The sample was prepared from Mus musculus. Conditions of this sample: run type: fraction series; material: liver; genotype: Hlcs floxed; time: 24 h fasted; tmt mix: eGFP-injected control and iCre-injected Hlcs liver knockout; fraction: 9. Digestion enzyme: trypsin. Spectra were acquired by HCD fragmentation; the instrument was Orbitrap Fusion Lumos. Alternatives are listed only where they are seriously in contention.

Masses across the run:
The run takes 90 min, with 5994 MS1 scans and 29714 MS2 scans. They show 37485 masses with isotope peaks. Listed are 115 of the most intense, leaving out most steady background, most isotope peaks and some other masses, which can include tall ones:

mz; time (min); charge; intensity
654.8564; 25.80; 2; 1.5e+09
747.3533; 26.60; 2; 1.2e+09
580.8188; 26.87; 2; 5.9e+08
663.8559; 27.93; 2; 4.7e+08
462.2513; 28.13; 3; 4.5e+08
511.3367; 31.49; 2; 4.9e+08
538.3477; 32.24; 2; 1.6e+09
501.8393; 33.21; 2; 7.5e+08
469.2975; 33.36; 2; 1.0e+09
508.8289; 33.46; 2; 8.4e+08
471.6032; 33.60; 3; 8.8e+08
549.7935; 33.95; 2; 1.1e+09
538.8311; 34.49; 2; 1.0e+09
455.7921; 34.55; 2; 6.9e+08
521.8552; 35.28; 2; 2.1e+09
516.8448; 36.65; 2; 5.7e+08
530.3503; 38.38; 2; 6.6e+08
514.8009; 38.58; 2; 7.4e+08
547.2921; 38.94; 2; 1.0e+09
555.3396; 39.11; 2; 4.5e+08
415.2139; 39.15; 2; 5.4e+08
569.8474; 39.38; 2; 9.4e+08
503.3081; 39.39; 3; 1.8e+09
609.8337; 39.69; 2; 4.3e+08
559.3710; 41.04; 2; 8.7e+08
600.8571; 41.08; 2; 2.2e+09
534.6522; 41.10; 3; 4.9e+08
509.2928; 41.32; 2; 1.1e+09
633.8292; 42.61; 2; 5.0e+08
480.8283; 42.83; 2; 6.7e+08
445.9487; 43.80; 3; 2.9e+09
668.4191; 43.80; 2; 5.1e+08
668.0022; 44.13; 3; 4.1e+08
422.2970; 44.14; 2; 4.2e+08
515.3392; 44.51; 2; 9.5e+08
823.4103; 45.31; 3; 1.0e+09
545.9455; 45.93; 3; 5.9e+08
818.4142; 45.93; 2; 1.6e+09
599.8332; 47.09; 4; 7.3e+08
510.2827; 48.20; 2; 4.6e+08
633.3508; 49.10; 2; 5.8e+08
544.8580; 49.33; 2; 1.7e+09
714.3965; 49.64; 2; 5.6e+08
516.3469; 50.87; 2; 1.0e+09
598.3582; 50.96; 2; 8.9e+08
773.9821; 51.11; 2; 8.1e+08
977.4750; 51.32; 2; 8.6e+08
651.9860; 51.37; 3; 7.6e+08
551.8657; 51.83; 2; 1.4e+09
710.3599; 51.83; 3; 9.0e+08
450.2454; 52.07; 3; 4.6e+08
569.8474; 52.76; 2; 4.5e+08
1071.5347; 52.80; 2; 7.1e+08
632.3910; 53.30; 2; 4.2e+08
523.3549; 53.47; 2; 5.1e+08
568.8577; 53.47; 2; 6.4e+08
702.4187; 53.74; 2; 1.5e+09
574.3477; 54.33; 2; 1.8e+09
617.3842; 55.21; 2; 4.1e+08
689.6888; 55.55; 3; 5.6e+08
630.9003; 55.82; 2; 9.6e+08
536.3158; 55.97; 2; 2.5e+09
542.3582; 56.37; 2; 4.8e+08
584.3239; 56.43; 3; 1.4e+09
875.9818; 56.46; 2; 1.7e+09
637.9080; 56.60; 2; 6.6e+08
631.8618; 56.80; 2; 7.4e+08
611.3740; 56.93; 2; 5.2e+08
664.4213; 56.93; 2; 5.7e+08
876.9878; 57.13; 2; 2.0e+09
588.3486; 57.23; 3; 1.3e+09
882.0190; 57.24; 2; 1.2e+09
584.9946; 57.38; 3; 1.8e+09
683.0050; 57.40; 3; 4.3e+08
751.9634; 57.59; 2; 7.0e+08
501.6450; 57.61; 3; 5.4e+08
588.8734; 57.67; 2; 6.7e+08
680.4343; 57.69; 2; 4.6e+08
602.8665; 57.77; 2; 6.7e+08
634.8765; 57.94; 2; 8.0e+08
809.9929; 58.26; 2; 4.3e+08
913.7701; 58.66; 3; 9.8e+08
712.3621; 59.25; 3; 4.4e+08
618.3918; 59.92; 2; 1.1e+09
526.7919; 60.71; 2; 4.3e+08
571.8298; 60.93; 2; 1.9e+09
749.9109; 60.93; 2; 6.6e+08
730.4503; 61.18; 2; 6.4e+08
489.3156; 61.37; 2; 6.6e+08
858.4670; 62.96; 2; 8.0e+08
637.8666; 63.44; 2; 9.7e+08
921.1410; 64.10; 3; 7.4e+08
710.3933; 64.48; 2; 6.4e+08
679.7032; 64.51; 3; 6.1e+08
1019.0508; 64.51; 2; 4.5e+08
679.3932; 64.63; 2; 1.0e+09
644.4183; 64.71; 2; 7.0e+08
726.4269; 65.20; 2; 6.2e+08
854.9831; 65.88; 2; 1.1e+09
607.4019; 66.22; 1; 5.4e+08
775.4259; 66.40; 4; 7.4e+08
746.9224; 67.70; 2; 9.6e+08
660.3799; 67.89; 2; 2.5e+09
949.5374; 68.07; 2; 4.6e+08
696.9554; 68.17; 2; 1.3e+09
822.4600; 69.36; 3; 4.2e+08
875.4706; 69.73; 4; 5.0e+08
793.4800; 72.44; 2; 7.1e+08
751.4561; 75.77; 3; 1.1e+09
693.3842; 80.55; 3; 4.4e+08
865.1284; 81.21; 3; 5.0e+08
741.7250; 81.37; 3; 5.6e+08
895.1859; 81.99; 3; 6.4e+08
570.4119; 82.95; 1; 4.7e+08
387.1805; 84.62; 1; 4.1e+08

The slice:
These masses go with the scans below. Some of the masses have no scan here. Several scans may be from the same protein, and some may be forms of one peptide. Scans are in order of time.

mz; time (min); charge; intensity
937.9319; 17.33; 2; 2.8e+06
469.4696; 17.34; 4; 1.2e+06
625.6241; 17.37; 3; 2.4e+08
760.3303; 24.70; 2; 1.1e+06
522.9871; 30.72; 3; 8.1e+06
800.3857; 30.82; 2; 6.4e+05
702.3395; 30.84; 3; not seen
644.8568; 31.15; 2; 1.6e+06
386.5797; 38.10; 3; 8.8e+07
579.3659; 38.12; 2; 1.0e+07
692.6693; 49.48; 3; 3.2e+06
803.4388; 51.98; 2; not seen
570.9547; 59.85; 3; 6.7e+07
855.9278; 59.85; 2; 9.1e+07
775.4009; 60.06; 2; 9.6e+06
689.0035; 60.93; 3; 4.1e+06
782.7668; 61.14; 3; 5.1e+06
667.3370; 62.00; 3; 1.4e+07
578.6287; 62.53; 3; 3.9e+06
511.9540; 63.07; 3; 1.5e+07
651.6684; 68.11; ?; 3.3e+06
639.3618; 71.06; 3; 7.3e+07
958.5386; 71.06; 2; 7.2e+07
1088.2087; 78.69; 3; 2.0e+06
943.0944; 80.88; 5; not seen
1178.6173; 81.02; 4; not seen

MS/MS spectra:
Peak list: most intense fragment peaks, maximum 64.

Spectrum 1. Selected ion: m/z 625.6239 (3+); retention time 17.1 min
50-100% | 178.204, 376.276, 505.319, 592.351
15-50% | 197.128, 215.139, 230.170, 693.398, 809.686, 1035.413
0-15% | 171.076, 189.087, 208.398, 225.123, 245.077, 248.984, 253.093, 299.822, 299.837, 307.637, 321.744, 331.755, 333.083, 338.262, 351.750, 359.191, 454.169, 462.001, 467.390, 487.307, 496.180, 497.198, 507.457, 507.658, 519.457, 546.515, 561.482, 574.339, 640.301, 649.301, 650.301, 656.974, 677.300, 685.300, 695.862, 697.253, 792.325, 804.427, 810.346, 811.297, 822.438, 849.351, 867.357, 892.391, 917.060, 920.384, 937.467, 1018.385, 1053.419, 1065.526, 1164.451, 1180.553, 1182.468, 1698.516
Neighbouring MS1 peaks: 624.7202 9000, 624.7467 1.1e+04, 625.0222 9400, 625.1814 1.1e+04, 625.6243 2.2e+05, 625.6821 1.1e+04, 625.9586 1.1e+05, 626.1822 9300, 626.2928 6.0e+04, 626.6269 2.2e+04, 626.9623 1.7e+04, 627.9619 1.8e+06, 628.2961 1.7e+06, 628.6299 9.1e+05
Peak labels:
- 376.276: y1 +K(tmt)
- 505.319: y2 +E
- 592.351: y3 +S
- 693.398: y4 +T
- 822.438: y5 +E
- 937.467: y6 +D
- 1065.526: y8 +GA
- 1180.553: y9 +D
- 867.357: b8
- 1053.419: b10 +AD
- 1182.468: b11 +E
- 487.307: y2-H2O
- 574.339: y3-H2O
- 804.427: y5-H2O
- 650.301: y10-H2O++
- 225.123: b2-H2O
- 677.300: b6-H2O
- 792.325: b7-H2O
- 849.351: b8-H2O
- 920.384: b9-H2O
- 1035.413: b10-H2O
- 1164.451: b11-H2O
- 215.139: a2
- 171.076: internal TS-H2O
- 189.087: internal TS
- 245.077: internal DE
- 253.093: internal HD
- 454.169: internal SNHD
- 230.170: tag ion
Possible sequences:
1) ELNSNHDGADETSEK(tmt) [0.99]
Source protein: Isoform 2 of Protein SET (Set, Q9EQU5-2)

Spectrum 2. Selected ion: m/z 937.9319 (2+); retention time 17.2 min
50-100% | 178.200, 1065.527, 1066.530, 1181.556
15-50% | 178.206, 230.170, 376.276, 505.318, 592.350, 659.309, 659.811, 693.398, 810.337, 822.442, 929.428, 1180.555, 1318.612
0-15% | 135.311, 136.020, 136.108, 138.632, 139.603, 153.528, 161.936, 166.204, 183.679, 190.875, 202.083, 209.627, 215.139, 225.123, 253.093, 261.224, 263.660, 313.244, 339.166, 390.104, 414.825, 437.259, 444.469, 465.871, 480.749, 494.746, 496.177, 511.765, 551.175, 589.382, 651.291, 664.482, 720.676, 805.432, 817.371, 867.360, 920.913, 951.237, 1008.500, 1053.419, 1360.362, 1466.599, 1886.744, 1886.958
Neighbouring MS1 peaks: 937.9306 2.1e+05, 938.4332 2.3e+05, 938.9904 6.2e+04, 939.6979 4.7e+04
The same neutral mass as scan 1, at another charge and at about the same time. Recurring here: scan 1's b10, y1, y2, y3, y4, y5, y8 and y9.
Peak labels:
- 376.276: y1 +K(tmt)
- 505.318: y2 +E
- 592.350: y3 +S
- 693.398: y4 +T
- 822.442: y5 +E
- 1008.500: y7 +AD
- 1065.527: y8 +G
- 1180.555: y9 +D
- 659.309: y10++ +H
- 810.337: b7
- 867.360: b8 +G
- 1053.419: b10 +AD
- 225.123: b2-H2O
- 339.166: b3-H2O
- 215.139: a2
- 230.170: tag ion
- 1066.530: y8 isotope
Possible sequences:
1) ELNSNHDGADETSEK(tmt) [0.99]
Source protein: Isoform 2 of Protein SET (Set, Q9EQU5-2)

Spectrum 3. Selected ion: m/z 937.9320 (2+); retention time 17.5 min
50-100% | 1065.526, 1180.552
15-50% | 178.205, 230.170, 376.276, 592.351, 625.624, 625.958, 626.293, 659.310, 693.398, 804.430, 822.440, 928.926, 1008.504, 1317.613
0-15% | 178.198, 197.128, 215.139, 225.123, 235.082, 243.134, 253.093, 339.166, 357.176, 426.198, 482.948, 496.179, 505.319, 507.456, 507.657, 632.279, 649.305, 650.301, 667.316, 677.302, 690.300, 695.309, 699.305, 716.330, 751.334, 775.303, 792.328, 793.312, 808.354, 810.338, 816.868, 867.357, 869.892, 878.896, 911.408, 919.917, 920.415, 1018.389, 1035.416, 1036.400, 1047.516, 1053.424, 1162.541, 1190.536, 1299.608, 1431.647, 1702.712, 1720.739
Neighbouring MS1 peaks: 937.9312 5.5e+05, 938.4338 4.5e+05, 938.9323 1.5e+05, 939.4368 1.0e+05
The same precursor as scan 2 and at about the same time. The peaks in common include that scan's y2, y3, y4, y5, y7, y8, y9 and y10++.
Peak labels:
- 376.276: y1 +K(tmt)
- 505.319: y2 +E
- 592.351: y3 +S
- 693.398: y4 +T
- 822.440: y5 +E
- 1008.504: y7 +AD
- 1065.526: y8 +G
- 1180.552: y9 +D
- 1317.613: y10 +H
- 659.310: y10++
- 1431.647: y11 +N
- 716.330: y11++
- 816.868: y13++ +NS
- 243.134: b2 +EL
- 357.176: b3 +N
- 695.309: b6 +SNH
- 810.338: b7 +D
- 867.357: b8 +G
- 1053.424: b10 +AD
- 804.430: y5-H2O
- 1047.516: y8-H2O
- 1162.541: y9-H2O
- 1299.608: y10-H2O
- 650.301: y10-H2O++
- 751.334: y12-NH3++
- 808.354: y13-NH3++
- 225.123: b2-H2O
- 339.166: b3-H2O
- 426.198: b4-H2O
- 677.302: b6-H2O
- 792.328: b7-H2O
- 793.312: b7-NH3
- 1035.416: b10-H2O
- 1036.400: b10-NH3
- 215.139: a2
- 667.316: a6
- 928.926: precursor-H2O++
- 253.093: internal HD
- 230.170: tag ion
Possible sequences:
1) ELNSNHDGADETSEK(tmt) [0.99]
Source protein: Isoform 2 of Protein SET (Set, Q9EQU5-2)

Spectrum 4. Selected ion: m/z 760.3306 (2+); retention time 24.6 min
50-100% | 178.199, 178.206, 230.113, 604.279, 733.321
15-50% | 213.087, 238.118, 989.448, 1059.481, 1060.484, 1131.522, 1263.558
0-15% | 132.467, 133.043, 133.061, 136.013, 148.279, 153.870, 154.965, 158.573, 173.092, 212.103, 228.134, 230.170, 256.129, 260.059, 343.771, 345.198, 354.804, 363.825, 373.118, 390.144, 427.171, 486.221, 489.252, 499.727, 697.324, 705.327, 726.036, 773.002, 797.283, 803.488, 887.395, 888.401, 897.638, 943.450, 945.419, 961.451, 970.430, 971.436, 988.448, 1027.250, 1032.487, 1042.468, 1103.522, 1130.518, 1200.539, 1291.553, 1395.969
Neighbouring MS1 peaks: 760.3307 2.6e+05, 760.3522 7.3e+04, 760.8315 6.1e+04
Peak labels:
- 133.061: y1 +N
- 230.113: y2 +P
- 390.144: y3 +C(cam)
- 345.198: b1 +(tmt)-D
- 489.252: b3 +GS
- 604.279: b4 +D
- 733.321: b5 +E
- 887.395: b7 +PG
- 988.448: b8 +T
- 1059.481: b9 +A
- 1130.518: b10 +A
- 212.103: y2-H2O
- 213.087: y2-NH3
- 373.118: y3-NH3
- 970.430: b8-H2O
- 705.327: a5
- 173.092: internal TA
- 238.118: internal PGT-H2O
- 256.129: internal PGT
- 133.043: Imm-C(cam)
- 230.170: tag ion
Possible sequences:
1) (tmt)-DGSDEPGTAAC(cam)PN [0.99]
Source protein: Glucosidase 2 subunit beta (Prkcsh, O08795)

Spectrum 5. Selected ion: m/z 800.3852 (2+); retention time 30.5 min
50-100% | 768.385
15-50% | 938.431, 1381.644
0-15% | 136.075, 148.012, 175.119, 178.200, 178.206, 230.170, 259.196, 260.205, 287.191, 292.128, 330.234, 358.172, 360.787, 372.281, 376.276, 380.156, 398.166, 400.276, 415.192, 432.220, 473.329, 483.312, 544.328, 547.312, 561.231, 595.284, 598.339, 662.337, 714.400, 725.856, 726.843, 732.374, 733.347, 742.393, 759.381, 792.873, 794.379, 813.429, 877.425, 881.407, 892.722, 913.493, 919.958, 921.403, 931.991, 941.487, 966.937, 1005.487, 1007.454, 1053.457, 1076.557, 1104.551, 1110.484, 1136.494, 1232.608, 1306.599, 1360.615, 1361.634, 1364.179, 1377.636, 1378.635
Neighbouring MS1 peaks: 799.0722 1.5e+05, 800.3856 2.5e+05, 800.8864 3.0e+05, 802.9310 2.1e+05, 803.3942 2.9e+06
Peak labels:
- 175.119: y1 +R
- 432.220: y3 +QE
- 595.284: y4 +Y
- 794.379: y6 +AQ
- 881.407: y7 +S
- 938.431: y8 +G
- 1053.457: y9 +D
- 287.191: b1 +(tmt)-G
- 400.276: b2 +L
- 547.312: b3 +M(ox)
- 662.337: b4 +D
- 877.425: b7 +GSA
- 1005.487: b8 +Q
- 415.192: y3-NH3
- 921.403: y8-NH3
- 1136.494: y10-CH4SO
- 483.312: b3-CH4SO
- 598.339: b4-CH4SO
- 742.393: b6-CH4SO
- 813.429: b7-CH4SO
- 941.487: b8-CH4SO
- 1104.551: b9-CH4SO
- 1232.608: b10-CH4SO
- 259.196: a1
- 372.281: a2
- 768.385: precursor-CH4SO++
- 136.075: Imm-Y
- 230.170: tag ion
Possible sequences:
1) (tmt)-GLM(ox)DGSAQYQER [0.99]
Source protein: Protein ecdysoneless homolog (Ecd, Q9CS74)

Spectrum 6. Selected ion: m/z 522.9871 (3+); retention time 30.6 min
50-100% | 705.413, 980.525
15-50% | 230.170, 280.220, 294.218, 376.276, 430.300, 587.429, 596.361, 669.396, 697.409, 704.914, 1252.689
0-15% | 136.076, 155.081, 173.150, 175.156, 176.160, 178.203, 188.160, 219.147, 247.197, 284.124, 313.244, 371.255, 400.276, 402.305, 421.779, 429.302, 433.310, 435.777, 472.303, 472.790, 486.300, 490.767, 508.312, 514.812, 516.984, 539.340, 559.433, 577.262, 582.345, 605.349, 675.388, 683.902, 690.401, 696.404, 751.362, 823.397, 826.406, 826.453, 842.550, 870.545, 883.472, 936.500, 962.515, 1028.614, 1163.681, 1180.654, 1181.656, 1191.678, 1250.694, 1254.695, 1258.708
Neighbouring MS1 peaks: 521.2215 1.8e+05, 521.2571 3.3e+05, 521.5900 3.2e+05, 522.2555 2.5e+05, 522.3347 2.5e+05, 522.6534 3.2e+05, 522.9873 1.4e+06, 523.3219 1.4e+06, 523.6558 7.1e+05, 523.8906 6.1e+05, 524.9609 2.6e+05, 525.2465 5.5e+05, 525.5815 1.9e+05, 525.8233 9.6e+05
Peak labels:
- 376.276: y1 +K(tmt)
- 539.340: y2 +Y
- 596.361: y3 +G
- 697.409: y4 +T
- 826.453: y5 +E
- 883.472: y6 +G
- 980.525: y7 +P
- 490.767: y7++
- 587.429: b1 +(tmt)-K(tmt)
- 294.218: b1++
- 371.255: b3++ +PG
- 870.545: b4 +E
- 435.777: b4++
- 486.300: b5++ +T
- 1028.614: b6 +G
- 514.812: b6++
- 1191.678: b7 +Y
- 962.515: y7-H2O
- 559.433: a1
- 842.550: a4
- 1163.681: a7
- 516.984: precursor-H2O+++
- 155.081: internal PG
- 284.124: internal PGE
- 136.076: Imm-Y
- 230.170: tag ion
Possible sequences:
1) (tmt)-K(tmt)PGETGYK(tmt) [0.99]
Source protein: 3-oxo-5-alpha-steroid 4-dehydrogenase 1 (Srd5a1, Q68FF9)

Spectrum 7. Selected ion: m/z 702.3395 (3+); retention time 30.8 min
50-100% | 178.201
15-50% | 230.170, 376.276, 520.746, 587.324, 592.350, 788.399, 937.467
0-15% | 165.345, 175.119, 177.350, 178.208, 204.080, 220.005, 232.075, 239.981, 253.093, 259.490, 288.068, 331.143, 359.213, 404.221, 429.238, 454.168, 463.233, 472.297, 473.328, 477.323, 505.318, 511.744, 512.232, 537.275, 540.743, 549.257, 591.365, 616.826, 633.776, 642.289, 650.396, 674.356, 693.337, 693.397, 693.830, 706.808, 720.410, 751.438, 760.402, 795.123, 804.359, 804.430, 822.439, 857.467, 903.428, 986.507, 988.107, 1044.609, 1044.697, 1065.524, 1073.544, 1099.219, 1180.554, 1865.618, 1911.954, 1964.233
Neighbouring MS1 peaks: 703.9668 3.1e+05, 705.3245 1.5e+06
Against scan 1, the neutral mass is about 230.15 Da heavier. Shared peaks include scan 1's y1, y2, y3, y4, y5, y6, y8 and y9.
Peak labels:
- 376.276: y1 +K(tmt)
- 505.318: y2 +E
- 592.350: y3 +S
- 693.397: y4 +T
- 822.439: y5 +E
- 937.467: y6 +D
- 1065.524: y8 +GA
- 1180.554: y9 +D
- 359.213: b1 +(tmt)-E
- 472.297: b2 +L
- 587.324: b3 +N(deam)
- 674.356: b4 +S
- 788.399: b5 +N
- 463.233: b6++ +H
- 520.746: b7++ +D
- 549.257: b8++ +G
- 642.289: b10++ +AD
- 706.808: b11++ +E
- 804.430: y5-H2O
- 511.744: b7-H2O++
- 512.232: b7-NH3++
- 540.743: b8-NH3++
- 633.776: b10-NH3++
- 760.402: a5
- 253.093: internal HD
- 454.168: internal N(deam)SNH
- 230.170: tag ion
Possible sequences:
1) (tmt)-ELN(deam)SNHDGADETSEK(tmt) [0.99]
Source protein: Isoform 2 of Protein SET (Set, Q9EQU5-2)

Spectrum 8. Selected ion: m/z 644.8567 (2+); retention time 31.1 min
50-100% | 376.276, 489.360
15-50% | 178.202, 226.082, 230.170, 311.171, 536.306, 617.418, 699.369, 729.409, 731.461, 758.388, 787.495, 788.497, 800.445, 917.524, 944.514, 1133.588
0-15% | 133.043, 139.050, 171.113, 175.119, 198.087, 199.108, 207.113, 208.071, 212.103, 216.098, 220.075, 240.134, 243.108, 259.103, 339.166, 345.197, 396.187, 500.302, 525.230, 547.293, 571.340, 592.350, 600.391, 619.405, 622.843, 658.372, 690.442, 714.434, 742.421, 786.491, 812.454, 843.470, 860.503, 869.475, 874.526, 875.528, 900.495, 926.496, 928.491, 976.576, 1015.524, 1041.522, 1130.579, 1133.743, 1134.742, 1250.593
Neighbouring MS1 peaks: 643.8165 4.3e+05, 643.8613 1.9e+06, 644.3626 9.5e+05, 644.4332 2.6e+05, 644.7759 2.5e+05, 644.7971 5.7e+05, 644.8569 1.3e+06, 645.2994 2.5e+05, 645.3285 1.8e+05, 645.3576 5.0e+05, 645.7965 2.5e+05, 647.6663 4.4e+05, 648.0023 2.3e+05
Peak labels:
- 175.119: y1 +R
- 742.421: y7
- 843.470: y8 +T
- 944.514: y9 +T
- 345.197: b1 +(tmt)-D
- 547.293: b3 +TT
- 758.388: b5 +PN
- 928.491: b7 +VA
- 1015.524: b8 +S
- 900.495: a7
- 230.170: tag ion
Possible sequences:
1) (tmt)-DTTPNVASVR [0.90]
Source protein: Platelet glycoprotein Ib alpha chain (Gp1ba, O35930)

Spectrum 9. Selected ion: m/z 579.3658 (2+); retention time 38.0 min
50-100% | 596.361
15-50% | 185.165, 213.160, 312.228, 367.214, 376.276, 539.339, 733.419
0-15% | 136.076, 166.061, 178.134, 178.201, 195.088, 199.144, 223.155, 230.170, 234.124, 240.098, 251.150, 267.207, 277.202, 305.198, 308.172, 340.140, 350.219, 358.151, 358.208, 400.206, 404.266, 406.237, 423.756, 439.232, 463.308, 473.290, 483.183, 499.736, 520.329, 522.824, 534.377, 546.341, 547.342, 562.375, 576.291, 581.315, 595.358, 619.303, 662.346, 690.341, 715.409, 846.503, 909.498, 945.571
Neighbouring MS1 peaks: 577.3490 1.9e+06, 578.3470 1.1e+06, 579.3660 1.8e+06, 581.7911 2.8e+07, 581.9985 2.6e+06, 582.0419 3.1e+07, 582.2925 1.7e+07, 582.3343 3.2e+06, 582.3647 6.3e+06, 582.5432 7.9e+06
Peak labels:
- 376.276: y1 +K(tmt)
- 539.339: y2 +Y
- 596.361: y3 +G
- 733.419: y4 +H
- 367.214: y4++
- 846.503: y5 +L
- 423.756: y5++
- 945.571: y6 +V
- 473.290: y6++
- 522.824: y7++ +V
- 213.160: b2 +IV
- 312.228: b3 +V
- 562.375: b5 +LH
- 715.409: y4-H2O
- 185.165: a2
- 534.377: a5
- 195.088: internal HG
- 199.144: internal VV
- 223.155: internal LH-CO
- 251.150: internal LH
- 308.172: internal LHG
- 350.219: internal VLH
- 358.151: internal HGY
- 136.076: Imm-Y
- 230.170: tag ion
Possible sequences:
1) IVVLHGYK(tmt) [0.99]
Source protein: Cytochrome P450 2E1 (Cyp2e1, Q05421)

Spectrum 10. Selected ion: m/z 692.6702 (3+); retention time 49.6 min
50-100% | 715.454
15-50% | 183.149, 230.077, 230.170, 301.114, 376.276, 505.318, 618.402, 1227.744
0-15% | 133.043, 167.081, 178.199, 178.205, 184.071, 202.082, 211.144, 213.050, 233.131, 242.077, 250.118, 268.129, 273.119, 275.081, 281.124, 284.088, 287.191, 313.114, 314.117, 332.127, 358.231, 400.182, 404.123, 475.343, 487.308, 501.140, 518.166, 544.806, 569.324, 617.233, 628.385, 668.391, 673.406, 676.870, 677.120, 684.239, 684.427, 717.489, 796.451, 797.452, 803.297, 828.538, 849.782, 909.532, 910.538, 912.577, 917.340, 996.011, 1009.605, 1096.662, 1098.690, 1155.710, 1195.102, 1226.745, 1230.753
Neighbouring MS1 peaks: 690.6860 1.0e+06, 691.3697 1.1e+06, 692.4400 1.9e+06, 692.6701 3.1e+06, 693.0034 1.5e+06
Peak labels:
- 376.276: y1 +K(tmt)
- 505.318: y2 +E
- 618.402: y3 +I
- 715.454: y4 +P
- 358.231: y4++
- 828.538: y5 +I
- 230.077: b2 +ND
- 301.114: b3 +A
- 400.182: b4 +V
- 803.297: b8
- 917.340: b9 +N
- 487.308: y2-H2O
- 213.050: b2-NH3
- 284.088: b3-NH3
- 202.082: a2
- 273.119: a3
- 183.149: internal IP-CO
- 211.144: internal IP
- 275.081: internal GGC(cam)
- 314.117: internal PSM(ox)-H2O
- 332.127: internal PSM(ox)
- 404.123: internal C(cam)EN
- 133.043: Imm-C(cam)
- 230.170: tag ion
Possible sequences:
1) NDAVGGC(cam)ENPSM(ox)IPIEK(tmt) [0.95]
Source protein: Peroxisomal succinyl-coenzyme A thioesterase (Acot4, Q8BWN8)

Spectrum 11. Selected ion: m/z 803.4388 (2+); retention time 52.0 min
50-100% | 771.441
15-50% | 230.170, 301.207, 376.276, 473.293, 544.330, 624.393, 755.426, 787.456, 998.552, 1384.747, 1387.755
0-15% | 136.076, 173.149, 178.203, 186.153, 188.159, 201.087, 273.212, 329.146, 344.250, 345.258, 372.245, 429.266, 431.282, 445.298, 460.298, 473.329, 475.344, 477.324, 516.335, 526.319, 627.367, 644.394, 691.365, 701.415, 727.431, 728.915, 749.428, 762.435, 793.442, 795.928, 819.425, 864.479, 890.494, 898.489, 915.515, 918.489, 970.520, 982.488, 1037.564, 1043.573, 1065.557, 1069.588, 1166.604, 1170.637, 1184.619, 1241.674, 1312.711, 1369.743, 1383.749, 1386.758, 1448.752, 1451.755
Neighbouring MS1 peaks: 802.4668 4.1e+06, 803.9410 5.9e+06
Peak labels:
- 376.276: y1 +K(tmt)
- 477.324: y2 +T
- 624.393: y3 +F
- 787.456: y4 +Y
- 915.515: y5 +Q
- 301.207: b1 +(tmt)-A
- 372.245: b2 +A
- 473.293: b3 +T
- 544.330: b4 +A
- 691.365: b5 +M(ox)
- 819.425: b6 +Q
- 982.488: b7 +Y
- 460.298: y2-NH3
- 898.489: y5-NH3
- 998.552: y6-CH4SO
- 1069.588: y7-CH4SO
- 1170.637: y8-CH4SO
- 1241.674: y9-CH4SO
- 526.319: b4-H2O
- 627.367: b5-CH4SO
- 755.426: b6-CH4SO
- 918.489: b7-CH4SO
- 1065.557: b8-CH4SO
- 1166.604: b9-CH4SO
- 273.212: a1
- 344.250: a2
- 445.298: a3
- 516.335: a4
- 771.441: precursor-CH4SO++
- 136.076: Imm-Y
- 230.170: tag ion
Possible sequences:
1) (tmt)-AATAM(ox)QYFTK(tmt) [0.99]
Source protein: GTP cyclohydrolase 1 (Gch1, Q05915)

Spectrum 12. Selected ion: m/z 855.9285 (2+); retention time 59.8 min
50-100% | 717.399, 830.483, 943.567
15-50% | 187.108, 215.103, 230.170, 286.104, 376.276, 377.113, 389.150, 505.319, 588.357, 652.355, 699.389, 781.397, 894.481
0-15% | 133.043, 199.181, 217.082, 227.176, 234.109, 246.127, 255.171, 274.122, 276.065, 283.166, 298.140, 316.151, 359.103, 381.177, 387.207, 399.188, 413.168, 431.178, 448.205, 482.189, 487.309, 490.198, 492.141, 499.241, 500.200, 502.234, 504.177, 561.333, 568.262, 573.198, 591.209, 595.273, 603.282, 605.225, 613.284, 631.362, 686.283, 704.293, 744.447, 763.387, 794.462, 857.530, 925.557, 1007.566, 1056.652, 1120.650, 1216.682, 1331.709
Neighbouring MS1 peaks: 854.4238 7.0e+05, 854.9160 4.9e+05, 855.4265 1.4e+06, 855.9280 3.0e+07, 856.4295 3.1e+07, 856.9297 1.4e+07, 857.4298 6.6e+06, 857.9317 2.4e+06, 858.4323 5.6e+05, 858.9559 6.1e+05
Peak labels:
- 376.276: y1 +K(tmt)
- 505.319: y2 +E
- 652.355: y3 +M(ox)
- 781.397: y4 +E
- 894.481: y5 +I
- 1007.566: y6 +L
- 1120.650: y7 +L
- 215.103: b2 +DV
- 316.151: b3 +T
- 431.178: b4 +D
- 591.209: b5 +C(cam)
- 704.293: b6 +L
- 487.309: y2-H2O
- 588.357: y3-CH4SO
- 717.399: y4-CH4SO
- 763.387: y4-H2O
- 830.483: y5-CH4SO
- 943.567: y6-CH4SO
- 1056.652: y7-CH4SO
- 1216.682: y8-CH4SO
- 1331.709: y9-CH4SO
- 298.140: b3-H2O
- 413.168: b4-H2O
- 573.198: b5-H2O
- 686.283: b6-H2O
- 187.108: a2
- 359.103: internal TDC(cam)-H2O
- 377.113: internal TDC(cam)
- 387.207: internal C(cam)LL
- 389.150: internal DC(cam)L
- 490.198: internal TDC(cam)L
- 502.234: internal DC(cam)LL
- 133.043: Imm-C(cam)
- 230.170: tag ion
Possible sequences:
1) DVTDC(cam)LLIEM(ox)EK(tmt) [0.99]
Source protein: Cytochrome P450 2E1 (Cyp2e1, Q05421)

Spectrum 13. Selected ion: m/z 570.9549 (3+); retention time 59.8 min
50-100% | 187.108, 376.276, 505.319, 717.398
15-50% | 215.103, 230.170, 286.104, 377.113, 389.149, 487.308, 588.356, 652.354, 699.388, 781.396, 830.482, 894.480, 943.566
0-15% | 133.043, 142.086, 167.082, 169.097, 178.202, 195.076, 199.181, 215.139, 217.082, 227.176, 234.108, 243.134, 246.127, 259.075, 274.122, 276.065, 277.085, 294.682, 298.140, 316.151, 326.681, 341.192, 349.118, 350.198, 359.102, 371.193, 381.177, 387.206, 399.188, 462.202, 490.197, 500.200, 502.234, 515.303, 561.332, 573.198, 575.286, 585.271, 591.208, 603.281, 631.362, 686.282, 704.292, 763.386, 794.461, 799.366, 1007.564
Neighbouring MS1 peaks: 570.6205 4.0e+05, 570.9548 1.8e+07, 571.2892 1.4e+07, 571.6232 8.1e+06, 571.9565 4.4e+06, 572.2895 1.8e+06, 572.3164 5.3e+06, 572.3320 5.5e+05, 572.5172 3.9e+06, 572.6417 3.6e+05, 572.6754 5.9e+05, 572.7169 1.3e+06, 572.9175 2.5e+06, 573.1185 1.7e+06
Same neutral mass as scan 12, in a different charge state and at about the same time. Shared peaks include scan 12's b5, b6, y1, y2, y3, y4, y5 and y6.
Peak labels:
- 376.276: y1 +K(tmt)
- 505.319: y2 +E
- 652.354: y3 +M(ox)
- 326.681: y3++
- 781.396: y4 +E
- 894.480: y5 +I
- 1007.564: y6 +L
- 215.103: b2 +DV
- 316.151: b3 +T
- 591.208: b5 +DC(cam)
- 704.292: b6 +L
- 487.308: y2-H2O
- 588.356: y3-CH4SO
- 294.682: y3-CH4SO++
- 717.398: y4-CH4SO
- 763.386: y4-H2O
- 830.482: y5-CH4SO
- 943.566: y6-CH4SO
- 298.140: b3-H2O
- 573.198: b5-H2O
- 686.282: b6-H2O
- 799.366: b7-H2O
- 187.108: a2
- 199.181: internal LL-CO
- 215.139: internal IE-CO
- 217.082: internal TD
- 227.176: internal LL
- 243.134: internal IE
- 246.127: internal C(cam)L-CO
- 259.075: internal EM(ox)-H2O
- 274.122: internal C(cam)L
- 276.065: internal DC(cam)
- 277.085: internal EM(ox)
- 359.102: internal TDC(cam)-H2O
- 377.113: internal TDC(cam)
- 387.206: internal C(cam)LL
- 389.149: internal DC(cam)L
- 490.197: internal TDC(cam)L
- 502.234: internal DC(cam)LL
- 133.043: Imm-C(cam)
- 230.170: tag ion
Possible sequences:
1) DVTDC(cam)LLIEM(ox)EK(tmt) [0.99]
Source protein: Cytochrome P450 2E1 (Cyp2e1, Q05421)

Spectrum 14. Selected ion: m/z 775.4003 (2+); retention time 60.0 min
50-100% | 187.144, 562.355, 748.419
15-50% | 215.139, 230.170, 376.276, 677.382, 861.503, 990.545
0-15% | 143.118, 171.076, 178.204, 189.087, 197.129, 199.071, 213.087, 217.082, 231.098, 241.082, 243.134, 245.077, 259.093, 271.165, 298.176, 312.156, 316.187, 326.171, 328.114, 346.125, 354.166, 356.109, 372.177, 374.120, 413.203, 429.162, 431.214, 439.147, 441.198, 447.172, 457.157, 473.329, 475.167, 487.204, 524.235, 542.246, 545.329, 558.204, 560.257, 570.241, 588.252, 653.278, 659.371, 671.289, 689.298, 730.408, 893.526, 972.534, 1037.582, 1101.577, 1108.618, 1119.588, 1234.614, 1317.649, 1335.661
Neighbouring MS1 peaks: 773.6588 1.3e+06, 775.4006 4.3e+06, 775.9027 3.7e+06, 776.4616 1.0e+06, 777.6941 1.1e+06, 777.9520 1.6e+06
Peak labels:
- 376.276: y1 +K(tmt)
- 562.355: y2 +W
- 677.382: y3 +D
- 748.419: y4 +A
- 861.503: y5 +L
- 990.545: y6 +E
- 1119.588: y7 +E
- 1234.614: y8 +D
- 1335.661: y9 +T
- 215.139: b2 +TL
- 316.187: b3 +T
- 431.214: b4 +D
- 560.257: b5 +E
- 689.298: b6 +E
- 545.329: y2-NH3
- 659.371: y3-H2O
- 730.408: y4-H2O
- 972.534: y6-H2O
- 1101.577: y7-H2O
- 1317.649: y9-H2O
- 197.129: b2-H2O
- 298.176: b3-H2O
- 413.203: b4-H2O
- 542.246: b5-H2O
- 671.289: b6-H2O
- 187.144: a2
- 189.087: internal TD-CO
- 199.071: internal TD-H2O
- 217.082: internal TD
- 231.098: internal EE-CO
- 241.082: internal EE-H2O
- 243.134: internal EL
- 245.077: internal DE
- 259.093: internal EE
- 328.114: internal TDE-H2O
- 346.125: internal TDE
- 354.166: internal EEL-H2O
- 356.109: internal DEE-H2O
- 372.177: internal EEL
- 374.120: internal DEE
- 475.167: internal TDEE
- 487.204: internal DEEL
- 230.170: tag ion
Possible sequences:
1) TLTDEELADWK(tmt) [0.99]
Source protein: Signal transducer and activator of transcription 3 (Stat3, P42227)

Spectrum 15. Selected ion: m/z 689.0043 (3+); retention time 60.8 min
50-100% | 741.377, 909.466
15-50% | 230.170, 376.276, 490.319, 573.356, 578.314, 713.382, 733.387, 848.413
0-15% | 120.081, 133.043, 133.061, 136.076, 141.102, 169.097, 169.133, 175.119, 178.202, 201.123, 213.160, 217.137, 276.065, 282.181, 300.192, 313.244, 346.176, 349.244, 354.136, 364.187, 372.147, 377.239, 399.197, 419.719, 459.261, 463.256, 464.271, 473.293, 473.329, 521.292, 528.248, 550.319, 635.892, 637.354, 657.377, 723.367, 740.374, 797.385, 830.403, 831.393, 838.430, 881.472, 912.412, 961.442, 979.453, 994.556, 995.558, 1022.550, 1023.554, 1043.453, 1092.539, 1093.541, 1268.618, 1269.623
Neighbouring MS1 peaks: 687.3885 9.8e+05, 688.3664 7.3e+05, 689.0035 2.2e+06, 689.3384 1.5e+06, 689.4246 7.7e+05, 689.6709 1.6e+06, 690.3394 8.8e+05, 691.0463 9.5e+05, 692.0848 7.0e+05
Peak labels:
- 376.276: y1 +K(tmt)
- 490.319: y2 +N
- 637.354: y3 +M(ox)
- 797.385: y4 +C(cam)
- 399.197: y4++
- 912.412: y5 +D
- 1043.453: y6 +M
- 377.239: b1 +(tmt)-F
- 464.271: b2 +S
- 521.292: b3 +G
- 578.314: b4 +G
- 741.377: b5 +Y
- 838.430: b6 +P
- 909.466: b7 +A
- 1022.550: b8 +L
- 1268.618: b10 +MD
- 473.293: y2-NH3
- 573.356: y3-CH4SO
- 733.387: y4-CH4SO
- 848.413: y5-CH4SO
- 979.453: y6-CH4SO
- 1092.539: y7-CH4SO
- 723.367: b5-H2O
- 349.244: a1
- 550.319: a4
- 713.382: a5
- 881.472: a7
- 994.556: a8
- 141.102: internal PA-CO
- 169.097: internal PA
- 276.065: internal DC(cam)
- 282.181: internal PAL
- 528.248: internal PALMD
- 120.081: Imm-F
- 133.043: Imm-C(cam)
- 136.076: Imm-Y
- 230.170: tag ion
- 995.558: a8 isotope
- 1023.554: b8 isotope
- 1093.541: y7-CH4SO isotope
- 1269.623: b10 isotope
Possible sequences:
1) (tmt)-FSGGYPALMDC(cam)M(ox)NK(tmt) [0.99]
Source protein: Protein NipSnap homolog 1 (Nipsnap1, O55125)

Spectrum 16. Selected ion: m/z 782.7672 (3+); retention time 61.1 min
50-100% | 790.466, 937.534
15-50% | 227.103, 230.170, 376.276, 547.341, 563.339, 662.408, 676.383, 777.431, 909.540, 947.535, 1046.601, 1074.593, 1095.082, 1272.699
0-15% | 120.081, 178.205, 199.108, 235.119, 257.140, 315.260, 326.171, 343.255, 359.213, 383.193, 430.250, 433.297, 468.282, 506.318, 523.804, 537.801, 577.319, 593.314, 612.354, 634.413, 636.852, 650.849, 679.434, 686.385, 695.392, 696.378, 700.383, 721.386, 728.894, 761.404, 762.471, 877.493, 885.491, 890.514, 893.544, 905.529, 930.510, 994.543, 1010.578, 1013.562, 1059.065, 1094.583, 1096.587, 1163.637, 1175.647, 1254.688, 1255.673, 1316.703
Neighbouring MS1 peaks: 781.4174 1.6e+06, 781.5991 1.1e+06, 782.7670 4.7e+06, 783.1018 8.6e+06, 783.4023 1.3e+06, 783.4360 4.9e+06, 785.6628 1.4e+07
Peak labels:
- 376.276: y1 +K(tmt)
- 433.297: y2 +G
- 547.341: y3 +N
- 676.383: y4 +E
- 777.431: y5 +T
- 890.514: y6 +L
- 947.535: y7 +G
- 1046.601: y8 +V
- 523.804: y8++
- 1175.647: y9 +E
- 1272.699: y10 +P
- 636.852: y10++
- 343.255: b1 +(tmt)-L
- 506.318: b2 +Y
- 563.339: b3 +G
- 662.408: b4 +V
- 790.466: b5 +Q
- 937.534: b6 +F
- 1074.593: b7 +H
- 537.801: b7++
- 650.849: b9++ +PE
- 700.383: b10++ +V
- 728.894: b11++ +G
- 930.510: y7-NH3
- 1254.688: y10-H2O
- 1255.673: y10-NH3
- 696.378: y11-H2O++
- 577.319: b8-H2O++
- 315.260: a1
- 634.413: a4
- 762.471: a5
- 909.540: a6
- 199.108: internal PE-CO
- 227.103: internal PE
- 235.119: internal HP
- 326.171: internal PEV
- 383.193: internal PEVG
- 120.081: Imm-F
- 230.170: tag ion
Possible sequences:
1) (tmt)-LYGVQFHPEVGLTENGK(tmt) [0.99]
Source protein: GMP synthase [glutamine-hydrolyzing] (Gmps, Q3THK7)

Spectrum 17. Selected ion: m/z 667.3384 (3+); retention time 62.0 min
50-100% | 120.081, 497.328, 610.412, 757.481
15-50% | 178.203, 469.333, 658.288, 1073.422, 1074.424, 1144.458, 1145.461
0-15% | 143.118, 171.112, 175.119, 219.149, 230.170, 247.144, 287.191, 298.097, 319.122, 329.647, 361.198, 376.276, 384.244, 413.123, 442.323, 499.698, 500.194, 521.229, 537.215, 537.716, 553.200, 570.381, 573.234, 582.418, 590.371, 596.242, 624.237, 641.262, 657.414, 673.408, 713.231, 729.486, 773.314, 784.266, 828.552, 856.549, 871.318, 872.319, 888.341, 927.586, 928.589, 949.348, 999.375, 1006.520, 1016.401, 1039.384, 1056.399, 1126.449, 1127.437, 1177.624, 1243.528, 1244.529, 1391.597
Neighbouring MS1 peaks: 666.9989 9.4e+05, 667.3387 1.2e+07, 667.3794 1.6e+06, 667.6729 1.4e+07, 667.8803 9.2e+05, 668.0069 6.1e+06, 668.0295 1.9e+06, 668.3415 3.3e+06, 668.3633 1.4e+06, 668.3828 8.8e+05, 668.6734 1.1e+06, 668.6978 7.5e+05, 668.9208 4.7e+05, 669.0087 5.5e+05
Peak labels:
- 175.119: y1 +R
- 361.198: y2 +W
- 521.229: y3 +C(cam)
- 658.288: y4 +H
- 329.647: y4++
- 773.314: y5 +D
- 888.341: y6 +D
- 1016.401: y7 +Q
- 1073.422: y8 +G
- 537.215: y8++
- 1144.458: y9 +A
- 1243.528: y10 +V
- 287.191: b1 +(tmt)-G
- 384.244: b2 +P
- 497.328: b3 +I
- 610.412: b4 +L
- 757.481: b5 +F
- 856.549: b6 +V
- 927.586: b7 +A
- 641.262: y4-NH3
- 871.318: y6-NH3
- 999.375: y7-NH3
- 499.698: y7-H2O++
- 500.194: y7-NH3++
- 1056.399: y8-NH3
- 1126.449: y9-H2O
- 1127.437: y9-NH3
- 469.333: a3
- 582.418: a4
- 729.486: a5
- 828.552: a6
- 143.118: internal VA-CO
- 171.112: internal VA
- 219.149: internal FV-CO
- 247.144: internal FV
- 298.097: internal HC(cam)
- 413.123: internal DHC(cam)
- 120.081: Imm-F
- 230.170: tag ion
- 537.716: y8++ isotope
- 872.319: y6-NH3 isotope
- 1074.424: y8 isotope
- 1145.461: y9 isotope
- 1244.529: y10 isotope
Possible sequences:
1) (tmt)-GPILFVAGQDDHC(cam)WR [0.99]
Source protein: Peroxisomal succinyl-coenzyme A thioesterase (Acot4, Q8BWN8)

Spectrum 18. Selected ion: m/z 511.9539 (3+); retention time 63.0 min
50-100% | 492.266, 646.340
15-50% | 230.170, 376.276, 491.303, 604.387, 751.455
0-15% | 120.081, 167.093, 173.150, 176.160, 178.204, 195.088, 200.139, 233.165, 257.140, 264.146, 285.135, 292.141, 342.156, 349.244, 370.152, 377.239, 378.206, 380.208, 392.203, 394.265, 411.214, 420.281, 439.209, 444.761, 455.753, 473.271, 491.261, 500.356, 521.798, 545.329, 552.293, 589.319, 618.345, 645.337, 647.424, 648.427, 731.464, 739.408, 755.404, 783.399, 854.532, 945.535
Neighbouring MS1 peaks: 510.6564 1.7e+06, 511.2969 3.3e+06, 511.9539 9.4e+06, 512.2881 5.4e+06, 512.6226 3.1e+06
Peak labels:
- 376.276: y1 +K(tmt)
- 491.303: y2 +D
- 604.387: y3 +L
- 751.455: y4 +F
- 444.761: y5++ +H
- 945.535: y6 +G
- 473.271: y6++
- 521.798: y7++ +P
- 377.239: b1 +(tmt)-F
- 492.266: b2 +D
- 589.319: b3 +P
- 646.340: b4 +G
- 783.399: b5 +H
- 392.203: b5++
- 349.244: a1
- 618.345: a4
- 755.404: a5
- 167.093: internal GH-CO
- 195.088: internal GH
- 257.140: internal HF-CO
- 285.135: internal HF
- 292.141: internal PGH
- 342.156: internal GHF
- 439.209: internal PGHF
- 552.293: internal PGHFL
- 120.081: Imm-F
- 230.170: tag ion
Possible sequences:
1) (tmt)-FDPGHFLDK(tmt) [0.99]
Source protein: Cytochrome P450 2C44 (Cyp2c23, E9Q5K4)

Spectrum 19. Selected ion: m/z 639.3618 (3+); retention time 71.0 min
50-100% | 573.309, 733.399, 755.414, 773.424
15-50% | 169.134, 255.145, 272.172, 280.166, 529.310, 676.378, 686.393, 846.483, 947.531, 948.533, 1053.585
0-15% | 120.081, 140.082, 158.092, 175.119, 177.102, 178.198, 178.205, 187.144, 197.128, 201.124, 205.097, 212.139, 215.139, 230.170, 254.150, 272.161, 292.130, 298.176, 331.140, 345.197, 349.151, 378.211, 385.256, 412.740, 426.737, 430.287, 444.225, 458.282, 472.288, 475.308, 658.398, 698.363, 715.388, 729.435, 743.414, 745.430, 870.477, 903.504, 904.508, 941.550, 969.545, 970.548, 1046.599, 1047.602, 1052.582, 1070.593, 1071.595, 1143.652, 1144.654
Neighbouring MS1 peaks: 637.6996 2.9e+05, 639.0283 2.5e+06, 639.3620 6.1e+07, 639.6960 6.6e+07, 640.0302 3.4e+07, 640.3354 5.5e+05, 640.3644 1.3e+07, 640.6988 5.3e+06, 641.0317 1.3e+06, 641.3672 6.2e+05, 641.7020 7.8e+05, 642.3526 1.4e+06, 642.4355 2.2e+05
Peak labels:
- 175.119: y1 +R
- 272.172: y2 +P
- 385.256: y3 +I
- 472.288: y4 +S
- 529.310: y5 +G
- 676.378: y6 +F
- 733.399: y7 +G
- 846.483: y8 +I
- 947.531: y9 +T
- 1046.599: y10 +V
- 1143.652: y11 +P
- 345.197: b1 +(tmt)-D
- 458.282: b2 +I
- 573.309: b3 +D
- 686.393: b4 +L
- 773.424: b5 +S
- 870.477: b6 +P
- 969.545: b7 +V
- 1070.593: b8 +T
- 158.092: y1-NH3
- 255.145: y2-NH3
- 715.388: y7-H2O
- 755.414: b5-H2O
- 1052.582: b8-H2O
- 430.287: a2
- 658.398: a4
- 745.430: a5
- 941.550: a7
- 169.134: internal PV-CO
- 177.102: internal GF-CO
- 187.144: internal TI-CO
- 197.128: internal PV
- 201.124: internal LS
- 205.097: internal GF
- 215.139: internal TI
- 254.150: internal TIG-H2O
- 272.161: internal TIG
- 280.166: internal LSP-H2O
- 292.130: internal FGS
- 298.176: internal LSP
- 349.151: internal GFGS
- 120.081: Imm-F
- 230.170: tag ion
- 948.533: y9 isotope
- 970.548: b7 isotope
- 1053.585: b8-H2O isotope
- 1071.595: b8 isotope
- 1144.654: y11 isotope
Possible sequences:
1) (tmt)-DIDLSPVTIGFGSIPR [0.99]
Source protein: Cytochrome P450 2E1 (Cyp2e1, Q05421)

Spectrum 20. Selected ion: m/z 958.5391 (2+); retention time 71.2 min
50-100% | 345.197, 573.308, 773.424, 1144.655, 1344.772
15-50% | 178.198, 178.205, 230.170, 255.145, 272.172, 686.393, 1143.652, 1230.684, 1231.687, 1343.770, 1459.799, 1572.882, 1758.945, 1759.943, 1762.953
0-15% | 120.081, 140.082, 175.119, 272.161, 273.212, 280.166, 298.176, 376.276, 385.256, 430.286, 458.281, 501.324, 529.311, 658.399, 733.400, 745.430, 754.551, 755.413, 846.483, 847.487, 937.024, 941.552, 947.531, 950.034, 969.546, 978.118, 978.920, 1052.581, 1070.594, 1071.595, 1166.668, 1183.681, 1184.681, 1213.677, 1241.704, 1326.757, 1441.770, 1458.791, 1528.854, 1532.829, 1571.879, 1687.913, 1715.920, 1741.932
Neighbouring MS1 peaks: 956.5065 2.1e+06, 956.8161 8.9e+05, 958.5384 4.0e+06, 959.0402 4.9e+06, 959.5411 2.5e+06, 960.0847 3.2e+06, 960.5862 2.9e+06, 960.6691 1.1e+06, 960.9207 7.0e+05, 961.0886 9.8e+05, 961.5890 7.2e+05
The same neutral mass as scan 19, at another charge and at about the same time. Shared peaks include scan 19's y1, y2, y3, y5, y7, y8, y9 and y11.
Peak labels:
- 175.119: y1 +R
- 272.172: y2 +P
- 385.256: y3 +I
- 529.311: y5 +GS
- 733.400: y7 +GF
- 846.483: y8 +I
- 947.531: y9 +T
- 1143.652: y11 +PV
- 1230.684: y12 +S
- 1343.770: y13 +L
- 1458.791: y14 +D
- 1571.879: y15 +I
- 345.197: b1 +(tmt)-D
- 458.281: b2 +I
- 573.308: b3 +D
- 686.393: b4 +L
- 773.424: b5 +S
- 969.546: b7 +PV
- 1070.594: b8 +T
- 1183.681: b9 +I
- 255.145: y2-NH3
- 1441.770: y14-NH3
- 755.413: b5-H2O
- 1052.581: b8-H2O
- 430.286: a2
- 658.399: a4
- 745.430: a5
- 941.552: a7
- 950.034: precursor-NH3++
- 272.161: internal TIG
- 280.166: internal LSP-H2O
- 298.176: internal LSP
- 120.081: Imm-F
- 230.170: tag ion
- 1184.681: b9 isotope
Possible sequences:
1) (tmt)-DIDLSPVTIGFGSIPR [0.99]
Source protein: Cytochrome P450 2E1 (Cyp2e1, Q05421)

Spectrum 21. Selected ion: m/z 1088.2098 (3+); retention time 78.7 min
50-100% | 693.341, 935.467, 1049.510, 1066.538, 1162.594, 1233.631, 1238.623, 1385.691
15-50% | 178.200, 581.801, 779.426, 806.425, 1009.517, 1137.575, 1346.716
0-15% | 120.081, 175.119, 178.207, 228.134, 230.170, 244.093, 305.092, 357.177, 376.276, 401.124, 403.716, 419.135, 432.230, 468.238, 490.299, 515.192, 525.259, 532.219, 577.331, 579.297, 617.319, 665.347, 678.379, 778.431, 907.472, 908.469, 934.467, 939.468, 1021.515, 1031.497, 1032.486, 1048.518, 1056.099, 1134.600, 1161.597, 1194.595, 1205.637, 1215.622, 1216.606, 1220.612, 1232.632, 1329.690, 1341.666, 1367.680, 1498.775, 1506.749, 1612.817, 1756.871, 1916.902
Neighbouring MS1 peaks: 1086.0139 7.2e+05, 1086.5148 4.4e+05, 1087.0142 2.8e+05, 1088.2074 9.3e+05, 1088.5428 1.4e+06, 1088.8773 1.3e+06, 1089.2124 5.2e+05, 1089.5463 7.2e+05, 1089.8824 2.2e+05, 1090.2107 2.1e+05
Peak labels:
- 175.119: y1 +R
- 490.299: y4 +TTL
- 577.331: y5 +S
- 678.379: y6 +T
- 779.426: y7 +T
- 908.469: y8 +E
- 1009.517: y9 +T
- 1066.538: y10 +G
- 1137.575: y11 +A
- 1238.623: y12 +T
- 1385.691: y13 +F
- 1498.775: y14 +L
- 1612.817: y15 +N
- 1756.871: y17 +GS
- 1916.902: y18 +C(cam)
- 432.230: b2 +(tmt)-SD
- 579.297: b3 +F
- 693.341: b4 +N
- 806.425: b5 +L
- 935.467: b6 +E
- 1049.510: b7 +N
- 1162.594: b8 +L
- 1233.631: b9 +A
- 1346.716: b10 +I
- 1506.749: b11 +C(cam)
- 1048.518: y10-H2O
- 525.259: y10-NH3++
- 1220.612: y12-H2O
- 1367.680: y13-H2O
- 1031.497: b7-H2O
- 1032.486: b7-NH3
- 1215.622: b9-H2O
- 1216.606: b9-NH3
- 1329.690: b10-NH3
- 665.347: a4
- 778.431: a5
- 907.472: a6
- 1021.515: a7
- 1134.600: a8
- 1205.637: a9
- 228.134: internal NL
- 244.093: internal EN
- 305.092: internal C(cam)GS
- 357.177: internal NLE
- 419.135: internal C(cam)GSN
- 120.081: Imm-F
- 230.170: tag ion
Possible sequences:
1) (tmt)-SDFNLENLAIC(cam)GSNLFTAGTETTSTTLR [0.99]
Source protein: Cytochrome P450 2C44 (Cyp2c23, E9Q5K4)

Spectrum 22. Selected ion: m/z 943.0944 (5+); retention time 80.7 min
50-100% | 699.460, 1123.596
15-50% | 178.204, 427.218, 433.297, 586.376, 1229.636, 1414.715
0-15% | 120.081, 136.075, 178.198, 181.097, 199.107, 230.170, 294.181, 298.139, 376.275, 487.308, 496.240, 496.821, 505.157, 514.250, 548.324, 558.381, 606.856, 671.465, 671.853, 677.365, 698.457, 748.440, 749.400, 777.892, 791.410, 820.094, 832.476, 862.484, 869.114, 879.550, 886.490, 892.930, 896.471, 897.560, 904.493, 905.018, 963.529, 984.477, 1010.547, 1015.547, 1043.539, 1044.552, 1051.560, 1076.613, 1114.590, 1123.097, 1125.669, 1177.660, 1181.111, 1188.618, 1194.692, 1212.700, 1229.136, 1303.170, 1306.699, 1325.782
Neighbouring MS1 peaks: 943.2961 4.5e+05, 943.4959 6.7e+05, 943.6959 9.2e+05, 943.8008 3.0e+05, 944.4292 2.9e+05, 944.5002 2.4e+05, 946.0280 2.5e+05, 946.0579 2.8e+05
Peak labels:
- 376.275: y1 +K(tmt)
- 433.297: y2 +G
- 548.324: y3 +N(deam)
- 677.365: y4 +E
- 791.410: y5 +N
- 904.493: y6 +L
- 1051.560: y7 +F
- 1188.618: y8 +H
- 1414.715: y10 +PE
- 886.490: y11++ +K(tmt)
- 1010.547: y13++ +TF
- 1123.596: y15++ +PE
- 749.400: y15+++
- 1181.111: y16++ +D
- 1229.636: y17++ +P
- 820.094: y17+++
- 1303.170: y18++ +F
- 869.114: y18+++
- 487.308: b3 +(tmt)-GTV
- 586.376: b4 +V
- 699.460: b5 +I
- 897.560: b7 +PT
- 1125.669: b9 +LD
- 1212.700: b10 +S
- 1325.782: b11 +L
- 1114.590: y15-H2O++
- 879.550: b7-H2O
- 1194.692: b10-H2O
- 558.381: a4
- 671.465: a5
- 181.097: internal PT-H2O
- 199.107: internal PT
- 427.218: internal PTLD
- 514.250: internal PTLDS
- 832.476: internal PETFK(tmt)
- 120.081: Imm-F
- 136.075: Imm-Y
- 230.170: tag ion
Possible sequences:
1) (tmt)-GTVVIPTLDSLLFDNYEFPDPETFK(tmt)PEHFLNEN(deam)GK(tmt) [0.99]
Source protein: Cytochrome P450 2E1 (Cyp2e1, Q05421)

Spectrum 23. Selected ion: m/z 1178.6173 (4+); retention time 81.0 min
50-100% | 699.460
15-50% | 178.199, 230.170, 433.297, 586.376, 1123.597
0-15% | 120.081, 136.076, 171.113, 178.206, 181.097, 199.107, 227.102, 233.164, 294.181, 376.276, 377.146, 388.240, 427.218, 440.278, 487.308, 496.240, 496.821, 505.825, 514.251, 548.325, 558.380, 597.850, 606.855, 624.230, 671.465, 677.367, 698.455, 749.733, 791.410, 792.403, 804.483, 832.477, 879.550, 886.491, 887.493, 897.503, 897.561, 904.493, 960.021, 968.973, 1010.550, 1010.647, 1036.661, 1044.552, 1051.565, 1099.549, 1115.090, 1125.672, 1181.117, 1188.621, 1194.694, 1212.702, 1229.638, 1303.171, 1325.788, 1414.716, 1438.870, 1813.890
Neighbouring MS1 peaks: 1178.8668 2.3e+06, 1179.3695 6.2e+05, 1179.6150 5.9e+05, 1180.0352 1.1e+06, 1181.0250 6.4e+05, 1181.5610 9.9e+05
Same neutral mass as scan 22, in a different charge state and at about the same time. Recurring here: that scan's y8, y10, y11++, y13++, y15++, y16++, y17++ and y18++.
Peak labels:
- 376.276: y1 +K(tmt)
- 433.297: y2 +G
- 548.325: y3 +N(deam)
- 677.367: y4 +E
- 791.410: y5 +N
- 904.493: y6 +L
- 1051.565: y7 +F
- 1188.621: y8 +H
- 1414.716: y10 +PE
- 886.491: y11++ +K(tmt)
- 960.021: y12++ +F
- 1010.550: y13++ +T
- 1123.597: y15++ +PE
- 1181.117: y16++ +D
- 1229.638: y17++ +P
- 1303.171: y18++ +F
- 388.240: b2 +(tmt)-GT
- 487.308: b3 +V
- 586.376: b4 +V
- 699.460: b5 +I
- 897.561: b7 +PT
- 1010.647: b8 +L
- 1125.672: b9 +D
- 1212.702: b10 +S
- 1325.788: b11 +L
- 1438.870: b12 +L
- 1115.090: y15-NH3++
- 879.550: b7-H2O
- 1194.694: b10-H2O
- 558.380: a4
- 671.465: a5
- 171.113: internal PT-CO
- 181.097: internal PT-H2O
- 199.107: internal PT
- 227.102: internal PE
- 377.146: internal FDN
- 427.218: internal PTLD
- 514.251: internal PTLDS
- 832.477: internal PETFK(tmt)
- 120.081: Imm-F
- 136.076: Imm-Y
- 230.170: tag ion
Possible sequences:
1) (tmt)-GTVVIPTLDSLLFDNYEFPDPETFK(tmt)PEHFLNEN(deam)GK(tmt) [0.99]
Source protein: Cytochrome P450 2E1 (Cyp2e1, Q05421)

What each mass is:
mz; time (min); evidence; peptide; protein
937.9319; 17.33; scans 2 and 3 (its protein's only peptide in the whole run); ELNSNHDGADETSEK(tmt); Set (rests on one peptide)
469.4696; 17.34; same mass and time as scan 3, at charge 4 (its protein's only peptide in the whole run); ELNSNHDGADETSEK(tmt); Set (rests on one peptide)
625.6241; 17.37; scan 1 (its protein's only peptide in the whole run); ELNSNHDGADETSEK(tmt); Set (rests on one peptide)
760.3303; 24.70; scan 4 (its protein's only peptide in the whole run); (tmt)-DGSDEPGTAAC(cam)PN; Prkcsh (rests on one peptide)
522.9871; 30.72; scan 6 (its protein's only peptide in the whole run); (tmt)-K(tmt)PGETGYK(tmt); Srd5a1 (rests on one peptide)
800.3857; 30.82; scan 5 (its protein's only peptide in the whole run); (tmt)-GLM(ox)DGSAQYQER; Ecd (rests on one peptide)
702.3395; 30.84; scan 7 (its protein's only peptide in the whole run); (tmt)-ELN(deam)SNHDGADETSEK(tmt); Set (rests on one peptide)
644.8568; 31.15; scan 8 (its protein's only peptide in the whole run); (tmt)-DTTPNVASVR; Gp1ba (rests on one peptide)
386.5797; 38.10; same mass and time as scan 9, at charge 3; IVVLHGYK(tmt); Cyp2e1
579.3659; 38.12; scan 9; IVVLHGYK(tmt); Cyp2e1
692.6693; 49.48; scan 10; NDAVGGC(cam)ENPSM(ox)IPIEK(tmt); Acot4
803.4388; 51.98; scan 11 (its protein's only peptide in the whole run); (tmt)-AATAM(ox)QYFTK(tmt); Gch1 (rests on one peptide)
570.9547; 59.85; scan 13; DVTDC(cam)LLIEM(ox)EK(tmt); Cyp2e1
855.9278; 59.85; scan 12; DVTDC(cam)LLIEM(ox)EK(tmt); Cyp2e1
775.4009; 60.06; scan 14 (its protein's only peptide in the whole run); TLTDEELADWK(tmt); Stat3 (rests on one peptide)
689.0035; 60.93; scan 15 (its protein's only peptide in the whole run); (tmt)-FSGGYPALMDC(cam)M(ox)NK(tmt); Nipsnap1 (rests on one peptide)
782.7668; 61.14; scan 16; (tmt)-LYGVQFHPEVGLTENGK(tmt); Gmps
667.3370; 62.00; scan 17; (tmt)-GPILFVAGQDDHC(cam)WR; Acot4
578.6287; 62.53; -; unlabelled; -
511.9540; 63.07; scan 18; (tmt)-FDPGHFLDK(tmt); Cyp2c23
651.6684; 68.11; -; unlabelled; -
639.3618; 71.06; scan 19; (tmt)-DIDLSPVTIGFGSIPR; Cyp2e1
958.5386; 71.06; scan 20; (tmt)-DIDLSPVTIGFGSIPR; Cyp2e1
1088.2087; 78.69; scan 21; (tmt)-SDFNLENLAIC(cam)GSNLFTAGTETTSTTLR; Cyp2c23
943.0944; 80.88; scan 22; (tmt)-GTVVIPTLDSLLFDNYEFPDPETFK(tmt)PEHFLNEN(deam)GK(tmt); Cyp2e1
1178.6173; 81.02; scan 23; (tmt)-GTVVIPTLDSLLFDNYEFPDPETFK(tmt)PEHFLNEN(deam)GK(tmt); Cyp2e1

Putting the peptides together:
- Scans 9, 12, 13, 19, 20, 22 and 23: 4 peptides of Cytochrome P450 2E1 (Cyp2e1, Q05421). These scans cover residues 77-84, 264-275, 386-420 and 468-483 of its 493 residues.
- Scans 10 and 17: 2 peptides of Peroxisomal succinyl-coenzyme A thioesterase (Acot4, Q8BWN8). These scans cover residues 297-313 and 316-330 of its 421 residues.
- Scans 18 and 21: 2 peptides of Cytochrome P450 2C44 (Cyp2c23, E9Q5K4). These scans cover residues 284-311 and 411-419 of its 494 residues.